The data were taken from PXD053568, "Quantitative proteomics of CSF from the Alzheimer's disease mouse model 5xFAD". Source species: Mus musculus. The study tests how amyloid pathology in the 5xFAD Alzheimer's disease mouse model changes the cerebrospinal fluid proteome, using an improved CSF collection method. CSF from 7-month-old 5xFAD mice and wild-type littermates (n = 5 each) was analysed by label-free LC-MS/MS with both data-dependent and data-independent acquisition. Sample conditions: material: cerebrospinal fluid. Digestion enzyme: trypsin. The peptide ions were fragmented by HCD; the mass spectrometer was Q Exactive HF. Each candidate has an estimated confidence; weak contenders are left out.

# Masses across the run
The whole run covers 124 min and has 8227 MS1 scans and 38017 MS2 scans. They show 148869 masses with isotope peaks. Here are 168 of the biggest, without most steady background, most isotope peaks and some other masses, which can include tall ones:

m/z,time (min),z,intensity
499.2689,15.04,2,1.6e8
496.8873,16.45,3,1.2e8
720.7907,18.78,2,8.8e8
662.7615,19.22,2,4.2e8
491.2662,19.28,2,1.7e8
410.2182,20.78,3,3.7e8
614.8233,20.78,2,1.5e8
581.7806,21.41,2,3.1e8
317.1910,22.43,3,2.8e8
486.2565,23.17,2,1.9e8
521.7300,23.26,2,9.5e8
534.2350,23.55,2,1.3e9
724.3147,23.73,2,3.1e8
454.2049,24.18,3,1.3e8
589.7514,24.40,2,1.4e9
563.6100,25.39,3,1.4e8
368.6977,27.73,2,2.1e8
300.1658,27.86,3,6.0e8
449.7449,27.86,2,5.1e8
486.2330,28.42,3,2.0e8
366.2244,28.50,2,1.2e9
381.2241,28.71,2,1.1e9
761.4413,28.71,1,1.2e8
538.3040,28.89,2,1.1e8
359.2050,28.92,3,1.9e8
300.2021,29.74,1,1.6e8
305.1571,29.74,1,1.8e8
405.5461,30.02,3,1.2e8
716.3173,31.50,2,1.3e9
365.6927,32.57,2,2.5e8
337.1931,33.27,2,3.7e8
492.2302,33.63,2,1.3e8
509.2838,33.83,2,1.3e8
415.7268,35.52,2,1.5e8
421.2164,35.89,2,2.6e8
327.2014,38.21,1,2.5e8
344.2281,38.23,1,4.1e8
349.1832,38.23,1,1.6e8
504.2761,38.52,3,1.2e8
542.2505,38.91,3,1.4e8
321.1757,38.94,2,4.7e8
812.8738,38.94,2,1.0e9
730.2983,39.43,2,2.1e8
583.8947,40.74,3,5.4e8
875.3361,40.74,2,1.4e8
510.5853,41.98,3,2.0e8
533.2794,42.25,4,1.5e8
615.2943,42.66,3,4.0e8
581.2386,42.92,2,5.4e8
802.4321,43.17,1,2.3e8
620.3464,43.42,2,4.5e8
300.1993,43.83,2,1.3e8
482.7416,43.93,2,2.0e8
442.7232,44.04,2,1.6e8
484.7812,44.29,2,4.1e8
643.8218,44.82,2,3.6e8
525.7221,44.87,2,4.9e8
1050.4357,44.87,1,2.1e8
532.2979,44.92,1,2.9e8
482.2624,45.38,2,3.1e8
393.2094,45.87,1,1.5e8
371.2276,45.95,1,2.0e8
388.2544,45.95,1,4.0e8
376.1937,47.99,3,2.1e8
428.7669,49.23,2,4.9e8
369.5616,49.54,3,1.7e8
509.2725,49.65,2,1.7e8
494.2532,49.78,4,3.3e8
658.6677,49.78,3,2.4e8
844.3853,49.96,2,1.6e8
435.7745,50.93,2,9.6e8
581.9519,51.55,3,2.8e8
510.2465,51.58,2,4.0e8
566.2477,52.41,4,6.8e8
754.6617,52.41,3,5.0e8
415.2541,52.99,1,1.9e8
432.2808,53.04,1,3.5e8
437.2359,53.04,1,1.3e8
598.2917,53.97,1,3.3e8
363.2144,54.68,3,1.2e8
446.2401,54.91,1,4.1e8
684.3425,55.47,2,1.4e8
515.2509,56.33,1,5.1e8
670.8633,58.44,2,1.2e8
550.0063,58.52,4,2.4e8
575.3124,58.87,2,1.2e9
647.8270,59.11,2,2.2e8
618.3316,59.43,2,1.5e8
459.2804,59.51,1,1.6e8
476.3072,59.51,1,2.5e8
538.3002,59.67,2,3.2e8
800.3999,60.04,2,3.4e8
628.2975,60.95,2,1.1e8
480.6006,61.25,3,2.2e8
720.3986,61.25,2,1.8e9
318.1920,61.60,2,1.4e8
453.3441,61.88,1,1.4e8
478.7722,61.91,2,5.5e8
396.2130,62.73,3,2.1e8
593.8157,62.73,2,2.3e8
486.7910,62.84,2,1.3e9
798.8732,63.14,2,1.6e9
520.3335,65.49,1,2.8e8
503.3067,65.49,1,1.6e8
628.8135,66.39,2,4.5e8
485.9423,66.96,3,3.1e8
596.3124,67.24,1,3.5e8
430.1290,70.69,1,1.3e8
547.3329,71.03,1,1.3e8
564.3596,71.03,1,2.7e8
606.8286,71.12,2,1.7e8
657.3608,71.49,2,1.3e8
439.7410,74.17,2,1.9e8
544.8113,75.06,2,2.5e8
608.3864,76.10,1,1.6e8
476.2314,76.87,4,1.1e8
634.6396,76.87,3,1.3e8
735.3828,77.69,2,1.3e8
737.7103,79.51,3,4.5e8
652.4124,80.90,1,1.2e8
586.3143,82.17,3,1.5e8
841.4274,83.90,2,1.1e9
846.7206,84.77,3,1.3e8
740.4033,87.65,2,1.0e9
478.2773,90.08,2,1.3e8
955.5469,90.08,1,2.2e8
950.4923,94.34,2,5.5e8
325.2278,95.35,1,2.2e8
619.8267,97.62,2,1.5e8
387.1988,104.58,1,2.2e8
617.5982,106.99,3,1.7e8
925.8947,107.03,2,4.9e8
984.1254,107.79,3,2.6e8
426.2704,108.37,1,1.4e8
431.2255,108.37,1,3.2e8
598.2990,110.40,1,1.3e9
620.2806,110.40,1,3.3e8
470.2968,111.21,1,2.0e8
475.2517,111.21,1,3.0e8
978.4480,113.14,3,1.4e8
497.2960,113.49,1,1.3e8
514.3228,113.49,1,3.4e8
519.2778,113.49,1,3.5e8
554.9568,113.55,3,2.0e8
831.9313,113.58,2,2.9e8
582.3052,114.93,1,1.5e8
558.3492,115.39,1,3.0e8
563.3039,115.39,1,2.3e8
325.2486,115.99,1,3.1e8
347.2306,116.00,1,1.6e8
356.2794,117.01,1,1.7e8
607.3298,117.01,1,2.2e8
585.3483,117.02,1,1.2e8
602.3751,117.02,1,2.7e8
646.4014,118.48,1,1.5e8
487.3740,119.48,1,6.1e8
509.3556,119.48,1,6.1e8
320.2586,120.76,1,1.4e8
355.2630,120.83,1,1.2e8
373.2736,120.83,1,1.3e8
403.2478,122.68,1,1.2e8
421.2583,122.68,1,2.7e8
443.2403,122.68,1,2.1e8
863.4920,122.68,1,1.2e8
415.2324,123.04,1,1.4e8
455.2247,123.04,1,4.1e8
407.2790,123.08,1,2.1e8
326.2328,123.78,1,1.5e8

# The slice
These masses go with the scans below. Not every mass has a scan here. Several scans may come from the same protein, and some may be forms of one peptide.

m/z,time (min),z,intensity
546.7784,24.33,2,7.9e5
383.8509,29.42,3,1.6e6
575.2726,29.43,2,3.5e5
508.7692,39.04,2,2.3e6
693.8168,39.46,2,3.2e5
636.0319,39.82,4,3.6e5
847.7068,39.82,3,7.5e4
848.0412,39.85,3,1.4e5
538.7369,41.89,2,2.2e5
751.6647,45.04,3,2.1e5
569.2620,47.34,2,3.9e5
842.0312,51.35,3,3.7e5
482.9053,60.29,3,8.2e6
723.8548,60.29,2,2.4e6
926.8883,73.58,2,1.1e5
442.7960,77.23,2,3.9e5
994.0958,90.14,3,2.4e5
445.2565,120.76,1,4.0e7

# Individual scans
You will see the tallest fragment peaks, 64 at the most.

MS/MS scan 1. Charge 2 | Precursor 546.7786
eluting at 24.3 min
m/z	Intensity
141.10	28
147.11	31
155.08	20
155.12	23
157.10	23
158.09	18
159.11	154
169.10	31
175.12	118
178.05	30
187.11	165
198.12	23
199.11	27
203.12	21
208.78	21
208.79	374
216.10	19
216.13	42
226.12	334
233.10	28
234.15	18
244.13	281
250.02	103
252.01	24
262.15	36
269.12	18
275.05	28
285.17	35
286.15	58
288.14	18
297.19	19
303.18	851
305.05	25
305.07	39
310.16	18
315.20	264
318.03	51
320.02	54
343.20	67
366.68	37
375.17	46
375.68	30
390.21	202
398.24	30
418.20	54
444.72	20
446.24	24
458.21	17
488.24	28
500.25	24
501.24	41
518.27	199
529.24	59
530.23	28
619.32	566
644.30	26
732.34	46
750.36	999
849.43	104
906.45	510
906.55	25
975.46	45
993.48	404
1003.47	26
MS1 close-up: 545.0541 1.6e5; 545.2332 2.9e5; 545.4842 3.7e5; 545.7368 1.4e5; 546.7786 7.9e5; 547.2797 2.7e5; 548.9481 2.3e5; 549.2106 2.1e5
What each peak is:
175.12  y1+
262.15  y2+
390.21  y4+
518.27  y5+
619.32  y6+
310.16  y6++
750.36  y7+
375.68  y7++
849.43  y8+
906.45  y9+
993.48  y10+
187.11  b2+
244.13  b3+
343.20  b4+
158.09  y1-NH3+
500.25  y5-H2O+
501.24  y5-NH3+
732.34  y7-H2O+
366.68  y7-H2O++
444.72  y9-H2O++
975.46  y10-H2O+
488.24  y10-H2O++
169.10  b2-H2O+
226.12  b3-H2O+
159.11  a2+
216.13  a3+
315.20  a4+
157.10  GV internal
216.10  GAS internal
233.10  MT internal
288.14  GVM internal
375.17  SGVM internal
Top candidate: VSGVMTQGASR
Reliability: confident, 99%
From: Lactadherin (Mfge8, P21956)

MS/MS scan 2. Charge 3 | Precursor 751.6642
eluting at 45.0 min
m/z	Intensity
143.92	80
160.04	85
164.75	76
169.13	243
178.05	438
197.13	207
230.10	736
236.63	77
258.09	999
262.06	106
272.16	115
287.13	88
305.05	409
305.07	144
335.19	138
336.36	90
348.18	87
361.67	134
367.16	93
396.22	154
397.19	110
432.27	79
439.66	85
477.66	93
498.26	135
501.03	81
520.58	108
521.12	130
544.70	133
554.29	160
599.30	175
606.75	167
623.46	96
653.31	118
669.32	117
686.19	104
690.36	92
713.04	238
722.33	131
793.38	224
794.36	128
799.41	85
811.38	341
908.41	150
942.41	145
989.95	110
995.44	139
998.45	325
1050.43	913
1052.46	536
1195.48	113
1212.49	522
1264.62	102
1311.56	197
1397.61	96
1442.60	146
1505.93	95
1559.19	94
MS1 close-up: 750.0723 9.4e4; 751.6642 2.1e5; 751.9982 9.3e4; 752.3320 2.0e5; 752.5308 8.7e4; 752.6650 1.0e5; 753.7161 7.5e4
What each peak is:
335.19  y3+
498.26  y4+
599.30  y5+
793.38  y7+
397.19  y7++
908.41  y8+
995.44  y9+
1052.46  y10+
1212.49  y11+
606.75  y11++
1311.56  y12+
1442.60  y13+
998.45  y19++
258.09  b2+
653.31  b6+
811.38  b8+
942.41  b9+
1195.48  y11-NH3+
989.95  y19-NH3++
722.33  b7-H2O+
794.36  b8-NH3+
230.10  a2+
169.13  PV-CO internal
197.13  PV internal
287.13  AQS internal
396.22  PVAQ internal
554.29  PVAQSA internal
Top candidate: PC[Carbamidomethyl]PVAQSAMVC[Carbamidomethyl]GSDGHTYTSK
Reliability: confident, 99%
From: Testican-1 (Spock1, Q62288)

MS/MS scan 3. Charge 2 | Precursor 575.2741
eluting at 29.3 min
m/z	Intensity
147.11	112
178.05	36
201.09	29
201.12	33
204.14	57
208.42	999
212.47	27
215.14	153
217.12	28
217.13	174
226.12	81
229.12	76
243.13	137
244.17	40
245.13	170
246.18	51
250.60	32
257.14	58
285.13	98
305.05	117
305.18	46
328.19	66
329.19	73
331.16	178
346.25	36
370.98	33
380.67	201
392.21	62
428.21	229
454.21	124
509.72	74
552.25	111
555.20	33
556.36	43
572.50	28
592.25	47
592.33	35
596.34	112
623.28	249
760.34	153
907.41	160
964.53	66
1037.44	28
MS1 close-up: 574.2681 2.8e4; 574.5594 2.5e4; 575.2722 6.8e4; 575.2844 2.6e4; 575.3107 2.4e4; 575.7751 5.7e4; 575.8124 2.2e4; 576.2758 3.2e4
What each peak is:
147.11  y1+
204.14  y2+
305.18  y3+
392.21  y4+
552.25  y5+
623.28  y6+
760.34  y7+
380.67  y7++
907.41  y8+
454.21  y8++
243.13  b2+
509.72  y9-H2O++
215.14  a2+
Top candidate: LEFHAC[Carbamidomethyl]STGK
Reliability: confident, 99%
From: Testican-1 (Spock1, Q62288)

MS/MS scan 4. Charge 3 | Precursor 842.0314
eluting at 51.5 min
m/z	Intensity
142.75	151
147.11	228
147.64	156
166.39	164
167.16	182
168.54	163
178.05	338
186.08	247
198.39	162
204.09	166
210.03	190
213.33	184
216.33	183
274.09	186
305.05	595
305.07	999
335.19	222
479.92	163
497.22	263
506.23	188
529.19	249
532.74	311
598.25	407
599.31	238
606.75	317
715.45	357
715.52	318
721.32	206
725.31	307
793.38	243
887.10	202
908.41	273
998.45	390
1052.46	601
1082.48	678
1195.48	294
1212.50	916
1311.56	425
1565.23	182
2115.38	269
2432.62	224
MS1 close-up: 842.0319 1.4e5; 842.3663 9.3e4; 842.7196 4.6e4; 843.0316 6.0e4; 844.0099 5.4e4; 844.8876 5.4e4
Compared with scan 2, this peptide measures about 271.10 Da heavier. The peaks in common include that scan's y5+, y7+, y8+, y10+, y11+, y11++, y12+ and y19++. Shifted by that mass: scan 2's b2+ to 529.19 (b4+ here), b8+ to 1082.48 (b10+ here).
What each peak is:
147.11  y1+
335.19  y3+
599.31  y5+
793.38  y7+
908.41  y8+
1052.46  y10+
1212.50  y11+
606.75  y11++
1311.56  y12+
998.45  y19++
529.19  b4+
725.31  b6+
506.23  b9++
1082.48  b10+
1195.48  y11-NH3+
497.22  b9-H2O++
532.74  b10-H2O++
Top candidate: C[Pyro-carbamidomethyl]KPC[Carbamidomethyl]PVAQSAMVC[Carbamidomethyl]GSDGHTYTSK
Reliability: likely, 70%
From: Testican-1 (Spock1, Q62288), if the peptide is right

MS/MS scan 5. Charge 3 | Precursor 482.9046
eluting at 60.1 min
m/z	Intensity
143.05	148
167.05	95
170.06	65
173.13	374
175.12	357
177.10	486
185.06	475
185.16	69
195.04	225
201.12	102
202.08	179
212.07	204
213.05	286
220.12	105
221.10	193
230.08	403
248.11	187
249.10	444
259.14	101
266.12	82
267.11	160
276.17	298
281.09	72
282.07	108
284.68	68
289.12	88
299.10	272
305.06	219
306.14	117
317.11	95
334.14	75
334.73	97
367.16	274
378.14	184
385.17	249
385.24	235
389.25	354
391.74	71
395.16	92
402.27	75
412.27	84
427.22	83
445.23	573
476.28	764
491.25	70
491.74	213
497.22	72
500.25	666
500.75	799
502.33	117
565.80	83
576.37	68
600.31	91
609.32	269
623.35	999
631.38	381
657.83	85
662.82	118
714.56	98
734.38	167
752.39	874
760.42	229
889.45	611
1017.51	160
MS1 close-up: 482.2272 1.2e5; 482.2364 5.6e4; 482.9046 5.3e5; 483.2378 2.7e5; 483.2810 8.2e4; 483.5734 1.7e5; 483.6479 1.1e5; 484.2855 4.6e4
What each peak is:
175.12  y1+
276.17  y2+
389.25  y3+
476.28  y4+
623.35  y5+
752.39  y6+
889.45  y7+
445.23  y7++
1017.51  y8+
565.80  y9++
609.32  y10++
230.08  b2+
317.11  b3+
259.14  y2-NH3+
734.38  y6-H2O+
500.25  y8-H2O++
500.75  y8-NH3++
600.31  y10-H2O++
657.83  y11-NH3++
212.07  b2-H2O+
213.05  b2-NH3+
299.10  b3-H2O+
202.08  a2+
289.12  a3+
173.13  SI-CO internal
201.12  SI internal
249.10  HE-H2O internal
266.12  QH internal
267.11  HE internal
Top candidate: DNSIQHEFSLTR
Reliability: confident, 99%
From: Thy-1 membrane glycoprotein (Thy1, P01831)

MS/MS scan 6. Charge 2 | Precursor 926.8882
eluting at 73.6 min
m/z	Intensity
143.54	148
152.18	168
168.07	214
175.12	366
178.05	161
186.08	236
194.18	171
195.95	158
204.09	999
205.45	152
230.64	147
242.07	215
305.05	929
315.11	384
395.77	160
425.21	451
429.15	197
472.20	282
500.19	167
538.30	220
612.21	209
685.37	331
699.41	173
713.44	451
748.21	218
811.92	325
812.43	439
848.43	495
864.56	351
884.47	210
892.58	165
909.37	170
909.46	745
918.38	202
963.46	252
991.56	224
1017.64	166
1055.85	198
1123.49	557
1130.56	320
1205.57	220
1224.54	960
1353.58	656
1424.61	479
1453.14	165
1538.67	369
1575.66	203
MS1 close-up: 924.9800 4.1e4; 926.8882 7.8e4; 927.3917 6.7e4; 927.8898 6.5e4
What each peak is:
175.12  y1+
425.21  y3+
538.30  y4+
685.37  y5+
848.43  y6+
963.46  y7+
1123.49  y8+
1224.54  y9+
1353.58  y10+
1424.61  y11+
1538.67  y12+
315.11  b3+
429.15  b4+
500.19  b5+
612.21  b6-NH3+
472.20  a5+
Top candidate: PGC[Carbamidomethyl]NAETC[Carbamidomethyl]DYFLSYR
Reliability: confident, 99%
From: DOMON domain-containing protein FRRS1L (Frrs1l, B1AXV0)

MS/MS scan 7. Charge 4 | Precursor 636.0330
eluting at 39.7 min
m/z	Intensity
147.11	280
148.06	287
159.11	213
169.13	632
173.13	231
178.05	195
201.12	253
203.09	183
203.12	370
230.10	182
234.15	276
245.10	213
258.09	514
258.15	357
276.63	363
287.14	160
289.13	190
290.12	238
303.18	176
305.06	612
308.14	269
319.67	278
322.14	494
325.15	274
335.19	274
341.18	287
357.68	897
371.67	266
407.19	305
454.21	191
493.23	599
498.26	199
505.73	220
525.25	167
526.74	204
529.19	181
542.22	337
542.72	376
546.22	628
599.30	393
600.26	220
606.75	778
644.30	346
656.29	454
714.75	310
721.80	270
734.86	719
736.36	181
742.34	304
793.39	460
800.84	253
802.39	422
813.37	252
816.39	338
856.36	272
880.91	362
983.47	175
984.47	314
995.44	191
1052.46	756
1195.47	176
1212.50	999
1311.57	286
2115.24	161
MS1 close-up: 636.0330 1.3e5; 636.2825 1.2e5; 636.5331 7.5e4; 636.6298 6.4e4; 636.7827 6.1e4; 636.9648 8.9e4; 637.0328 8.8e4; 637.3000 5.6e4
Against scan 2, this peptide measures about 288.13 Da heavier. The peaks in common include scan 2's y4+, y5+, y7+, y9+, y10+, y11+, y11++ and y12+. Moved by the same mass: that scan's b2+ to 546.22 (b4+ here).
What each peak is:
147.11  y1+
234.15  y2+
335.19  y3+
498.26  y4+
599.30  y5+
736.36  y6+
793.39  y7+
995.44  y9+
1052.46  y10+
526.74  y10++
1212.50  y11+
606.75  y11++
1311.57  y12+
656.29  y12++
721.80  y13++
800.84  y15++
289.13  b2+
546.22  b4+
322.14  b5++
742.34  b6+
371.67  b6++
813.37  b7+
407.19  b7++
1195.47  y11-NH3+
856.36  y16-NH3++
529.19  b4-NH3+
505.73  b9-H2O++
203.09  AM internal
230.10  PC[Carbamidomethyl]-CO internal
258.09  PC[Carbamidomethyl] internal
287.14  AQS internal
290.12  SAM internal
454.21  PC[Carbamidomethyl]PV internal
525.25  PC[Carbamidomethyl]PVA internal
Top candidate: C[Carbamidomethyl]KPC[Carbamidomethyl]PVAQSAMVC[Carbamidomethyl]GSDGHTYTSK
Reliability: confident, 99%
From: Testican-1 (Spock1, Q62288)

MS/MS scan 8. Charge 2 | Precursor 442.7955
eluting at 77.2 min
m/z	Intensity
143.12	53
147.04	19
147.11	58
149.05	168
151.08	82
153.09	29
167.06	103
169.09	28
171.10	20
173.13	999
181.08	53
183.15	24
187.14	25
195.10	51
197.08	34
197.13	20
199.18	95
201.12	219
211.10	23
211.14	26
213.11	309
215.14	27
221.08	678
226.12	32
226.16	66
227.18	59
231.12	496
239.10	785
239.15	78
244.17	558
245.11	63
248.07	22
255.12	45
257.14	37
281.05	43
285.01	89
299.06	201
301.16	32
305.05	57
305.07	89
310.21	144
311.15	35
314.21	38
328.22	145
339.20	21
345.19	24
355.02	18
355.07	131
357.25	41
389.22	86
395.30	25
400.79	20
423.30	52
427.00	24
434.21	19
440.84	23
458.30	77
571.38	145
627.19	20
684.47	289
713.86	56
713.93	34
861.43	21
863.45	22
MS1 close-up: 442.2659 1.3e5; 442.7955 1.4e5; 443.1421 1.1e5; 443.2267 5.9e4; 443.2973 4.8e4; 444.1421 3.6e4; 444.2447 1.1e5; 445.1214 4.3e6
What each peak is:
147.11  y1+
244.17  y2+
357.25  y3+
458.30  y4+
571.38  y5+
684.47  y6+
201.12  b2+
314.21  b3+
226.16  y2-H2O+
173.13  a2+
310.21  ILT-H2O internal
328.22  ILT internal
Top candidate: SIILTIPK
Reliability: confident, 99%
From: Coagulation factor XIII A chain (F13a1, Q8BH61)

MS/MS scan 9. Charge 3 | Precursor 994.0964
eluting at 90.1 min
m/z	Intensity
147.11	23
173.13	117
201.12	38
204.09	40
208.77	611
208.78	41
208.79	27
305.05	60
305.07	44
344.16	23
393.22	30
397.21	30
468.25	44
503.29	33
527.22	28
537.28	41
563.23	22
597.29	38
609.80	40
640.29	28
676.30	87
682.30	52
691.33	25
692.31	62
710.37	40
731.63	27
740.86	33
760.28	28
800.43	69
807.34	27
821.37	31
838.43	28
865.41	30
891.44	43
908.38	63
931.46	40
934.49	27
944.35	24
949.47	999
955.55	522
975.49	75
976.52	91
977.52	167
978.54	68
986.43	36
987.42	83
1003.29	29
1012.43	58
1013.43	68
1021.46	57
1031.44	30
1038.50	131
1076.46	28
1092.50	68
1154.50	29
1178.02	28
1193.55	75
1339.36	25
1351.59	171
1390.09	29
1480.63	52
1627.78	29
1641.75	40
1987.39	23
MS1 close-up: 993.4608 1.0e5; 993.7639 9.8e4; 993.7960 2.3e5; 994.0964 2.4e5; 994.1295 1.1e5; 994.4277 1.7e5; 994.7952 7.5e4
What each peak is: nothing assigned
Top candidate: none found

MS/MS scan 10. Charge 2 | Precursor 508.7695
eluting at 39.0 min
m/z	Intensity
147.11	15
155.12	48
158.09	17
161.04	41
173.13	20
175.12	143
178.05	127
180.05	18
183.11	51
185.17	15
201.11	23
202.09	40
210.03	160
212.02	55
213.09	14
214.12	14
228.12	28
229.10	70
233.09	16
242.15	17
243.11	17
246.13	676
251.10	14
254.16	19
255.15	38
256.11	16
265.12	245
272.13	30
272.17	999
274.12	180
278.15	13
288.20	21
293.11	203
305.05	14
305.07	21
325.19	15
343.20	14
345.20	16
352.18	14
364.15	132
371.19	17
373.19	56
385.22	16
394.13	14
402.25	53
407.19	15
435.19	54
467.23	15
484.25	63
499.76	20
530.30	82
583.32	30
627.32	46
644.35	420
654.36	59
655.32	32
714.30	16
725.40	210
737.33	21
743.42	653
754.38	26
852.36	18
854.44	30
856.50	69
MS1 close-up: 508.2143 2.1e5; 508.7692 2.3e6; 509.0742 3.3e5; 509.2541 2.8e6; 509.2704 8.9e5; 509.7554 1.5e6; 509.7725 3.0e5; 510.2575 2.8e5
What each peak is:
175.12  y1+
288.20  y2+
402.25  y3+
530.30  y4+
644.35  y5+
743.42  y6+
856.50  y7+
274.12  b2+
373.19  b3+
158.09  y1-NH3+
385.22  y3-NH3+
627.32  y5-NH3+
256.11  b2-H2O+
246.13  a2+
345.20  a3+
499.76  p-H2O++
214.12  VN internal
243.11  NQ internal
Top candidate: C[Carbamidomethyl]LVNQNLR
Reliability: confident, 99%
From: Thy-1 membrane glycoprotein (Thy1, P01831)

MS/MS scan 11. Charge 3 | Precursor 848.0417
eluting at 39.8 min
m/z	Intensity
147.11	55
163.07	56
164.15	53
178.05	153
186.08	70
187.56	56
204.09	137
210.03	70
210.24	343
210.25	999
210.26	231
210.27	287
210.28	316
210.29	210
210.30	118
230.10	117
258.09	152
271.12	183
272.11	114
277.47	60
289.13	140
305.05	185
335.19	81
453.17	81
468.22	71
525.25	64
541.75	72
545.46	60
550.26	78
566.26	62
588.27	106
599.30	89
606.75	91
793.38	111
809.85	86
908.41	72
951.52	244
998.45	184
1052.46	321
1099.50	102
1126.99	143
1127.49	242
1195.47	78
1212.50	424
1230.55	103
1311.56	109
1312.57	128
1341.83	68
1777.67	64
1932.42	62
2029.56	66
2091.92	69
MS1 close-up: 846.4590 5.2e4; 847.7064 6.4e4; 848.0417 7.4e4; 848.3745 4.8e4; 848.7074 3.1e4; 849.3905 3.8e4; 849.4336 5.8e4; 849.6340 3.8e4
What each peak is:
147.11  y1+
335.19  y3+
599.30  y5+
793.38  y7+
908.41  y8+
1052.46  y10+
1212.50  y11+
606.75  y11++
1311.56  y12+
998.45  y19++
1126.99  y21++
289.13  b2+
1099.50  b10+
550.26  b10++
1230.55  b11+
1195.47  y11-NH3+
271.12  b2-H2O+
272.11  b2-NH3+
541.75  b10-NH3++
1312.57  b12-NH3+
525.25  PC[Carbamidomethyl]PVA internal
1127.49  y21++ isotope
Top candidate: C[Carbamidomethyl]KPC[Carbamidomethyl]PVAQSAMVC[Carbamidomethyl]GSDGHTYTSK picked at isotope +1
Reliability: confident, 99%
From: Testican-1 (Spock1, Q62288)

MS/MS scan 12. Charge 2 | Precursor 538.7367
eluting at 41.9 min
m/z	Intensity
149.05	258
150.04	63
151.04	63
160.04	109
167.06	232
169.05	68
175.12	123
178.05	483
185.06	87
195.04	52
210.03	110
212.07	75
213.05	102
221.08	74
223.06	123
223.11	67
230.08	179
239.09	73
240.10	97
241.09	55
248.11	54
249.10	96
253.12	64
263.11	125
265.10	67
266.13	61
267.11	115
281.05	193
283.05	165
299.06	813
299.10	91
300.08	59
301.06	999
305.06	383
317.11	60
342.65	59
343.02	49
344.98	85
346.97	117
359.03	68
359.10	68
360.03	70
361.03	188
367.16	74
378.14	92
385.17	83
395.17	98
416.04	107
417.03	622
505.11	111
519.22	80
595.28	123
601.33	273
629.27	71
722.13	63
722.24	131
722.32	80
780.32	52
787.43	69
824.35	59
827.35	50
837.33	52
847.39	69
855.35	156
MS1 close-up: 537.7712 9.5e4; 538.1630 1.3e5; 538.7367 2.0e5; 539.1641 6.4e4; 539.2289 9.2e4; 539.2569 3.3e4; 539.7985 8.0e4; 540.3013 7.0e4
What each peak is:
253.12  y2+
519.22  y4+
847.39  y7+
230.08  b2+
317.11  b3+
824.35  b7+
629.27  y5-H2O+
212.07  b2-H2O+
213.05  b2-NH3+
299.10  b3-H2O+
300.08  b3-NH3+
Top candidate: DNSIQHEFS
Reliability: possible, 50%
From: Thy-1 membrane glycoprotein (Thy1, P01831), if the peptide is right

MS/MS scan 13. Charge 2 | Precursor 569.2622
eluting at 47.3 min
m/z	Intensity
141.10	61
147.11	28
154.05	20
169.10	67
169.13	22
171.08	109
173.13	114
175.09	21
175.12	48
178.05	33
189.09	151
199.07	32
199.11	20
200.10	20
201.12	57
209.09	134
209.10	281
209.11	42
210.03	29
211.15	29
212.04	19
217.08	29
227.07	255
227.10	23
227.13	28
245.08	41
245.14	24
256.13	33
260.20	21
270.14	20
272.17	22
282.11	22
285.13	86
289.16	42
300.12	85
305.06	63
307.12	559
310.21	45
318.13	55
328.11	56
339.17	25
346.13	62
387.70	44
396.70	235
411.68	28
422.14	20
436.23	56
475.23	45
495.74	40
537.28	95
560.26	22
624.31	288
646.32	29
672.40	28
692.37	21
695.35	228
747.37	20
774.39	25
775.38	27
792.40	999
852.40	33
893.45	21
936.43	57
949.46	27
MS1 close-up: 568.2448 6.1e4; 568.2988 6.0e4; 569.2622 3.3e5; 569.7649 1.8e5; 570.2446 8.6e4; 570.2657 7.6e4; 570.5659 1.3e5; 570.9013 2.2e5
What each peak is:
175.12  y1+
289.16  y3+
436.23  y4+
537.28  y5+
624.31  y6+
695.35  y7+
792.40  y8+
396.70  y8++
893.45  y9+
245.08  b2+
346.13  b3+
774.39  y8-H2O+
775.38  y8-NH3+
387.70  y8-H2O++
495.74  y10-H2O++
227.07  b2-H2O+
328.11  b3-H2O+
217.08  a2+
318.13  a3+
560.26  p-H2O++
141.10  PA-CO internal
169.10  PA internal
171.08  ST-H2O internal
189.09  ST internal
199.11  TP internal
256.13  PAS internal
270.14  TPA internal
Top candidate: [Acetyl]-SDTPASTFGGR
Reliability: confident, 99%
From: Coagulation factor XIII A chain (F13a1, Q8BH61)

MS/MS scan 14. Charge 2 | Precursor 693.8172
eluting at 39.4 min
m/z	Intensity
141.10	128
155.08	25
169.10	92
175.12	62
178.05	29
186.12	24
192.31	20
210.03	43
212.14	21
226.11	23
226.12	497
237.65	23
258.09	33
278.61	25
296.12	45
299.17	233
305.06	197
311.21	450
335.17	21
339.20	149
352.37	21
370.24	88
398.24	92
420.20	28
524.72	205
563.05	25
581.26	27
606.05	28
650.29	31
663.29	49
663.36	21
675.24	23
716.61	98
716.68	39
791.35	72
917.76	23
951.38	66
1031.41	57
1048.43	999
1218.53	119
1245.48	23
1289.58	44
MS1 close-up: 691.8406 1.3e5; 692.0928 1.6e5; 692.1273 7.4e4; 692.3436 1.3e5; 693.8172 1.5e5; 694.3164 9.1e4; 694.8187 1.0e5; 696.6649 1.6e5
What each peak is:
175.12  y1+
420.20  y3+
663.29  y5+
791.35  y6+
951.38  y7+
1048.43  y8+
524.72  y8++
581.26  y9++
1218.53  y10+
1289.58  y11+
169.10  b2+
226.12  b3+
339.20  b4+
1031.41  y8-NH3+
141.10  a2+
311.21  a4+
258.09  PC[Carbamidomethyl] internal
Top candidate: PAGLPC[Carbamidomethyl]QNEMNR
Reliability: confident, 99%
From: Testican-1 (Spock1, Q62288)

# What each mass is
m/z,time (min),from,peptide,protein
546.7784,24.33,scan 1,VSGVMTQGASR,Mfge8
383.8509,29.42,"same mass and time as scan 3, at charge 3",LEFHAC[Carbamidomethyl]STGK,Spock1
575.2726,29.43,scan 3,LEFHAC[Carbamidomethyl]STGK,Spock1
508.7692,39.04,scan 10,C[Carbamidomethyl]LVNQNLR,Thy1
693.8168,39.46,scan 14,PAGLPC[Carbamidomethyl]QNEMNR,Spock1
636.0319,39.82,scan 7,C[Carbamidomethyl]KPC[Carbamidomethyl]PVAQSAMVC[Carbamidomethyl]GSDGHTYTSK,Spock1
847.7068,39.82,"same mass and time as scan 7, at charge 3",C[Carbamidomethyl]KPC[Carbamidomethyl]PVAQSAMVC[Carbamidomethyl]GSDGHTYTSK,Spock1
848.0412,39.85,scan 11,C[Carbamidomethyl]KPC[Carbamidomethyl]PVAQSAMVC[Carbamidomethyl]GSDGHTYTSK picked at isotope +1,Spock1
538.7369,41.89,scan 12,DNSIQHEFS (only a guess),"Thy1, if the peptide is right"
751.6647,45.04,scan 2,PC[Carbamidomethyl]PVAQSAMVC[Carbamidomethyl]GSDGHTYTSK,Spock1
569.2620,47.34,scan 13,[Acetyl]-SDTPASTFGGR,F13a1
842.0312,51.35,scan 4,C[Pyro-carbamidomethyl]KPC[Carbamidomethyl]PVAQSAMVC[Carbamidomethyl]GSDGHTYTSK (uncertain),"Spock1, if the peptide is right"
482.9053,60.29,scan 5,DNSIQHEFSLTR,Thy1
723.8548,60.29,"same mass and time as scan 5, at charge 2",DNSIQHEFSLTR,Thy1
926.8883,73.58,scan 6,PGC[Carbamidomethyl]NAETC[Carbamidomethyl]DYFLSYR,Frrs1l
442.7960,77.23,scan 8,SIILTIPK,F13a1
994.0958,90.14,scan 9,unlabelled,-
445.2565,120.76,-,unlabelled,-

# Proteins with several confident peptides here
- Scans 2, 3, 7, 11 and 14: 4 peptides of Testican-1 (Spock1, Q62288). These scans cover residues 139-161, 164-173 and 311-322 of its 442 residues. Scan 4 may belong here too.
- Scans 5 and 10: 2 peptides of Thy-1 membrane glycoprotein (Thy1, P01831). These scans cover residues 28-35 and 46-57 of its 162 residues. Scan 12 may belong here too.
- Scans 8 and 13: 2 peptides of Coagulation factor XIII A chain (F13a1, Q8BH61). These scans cover residues 2-12 and 625-632 of its 732 residues.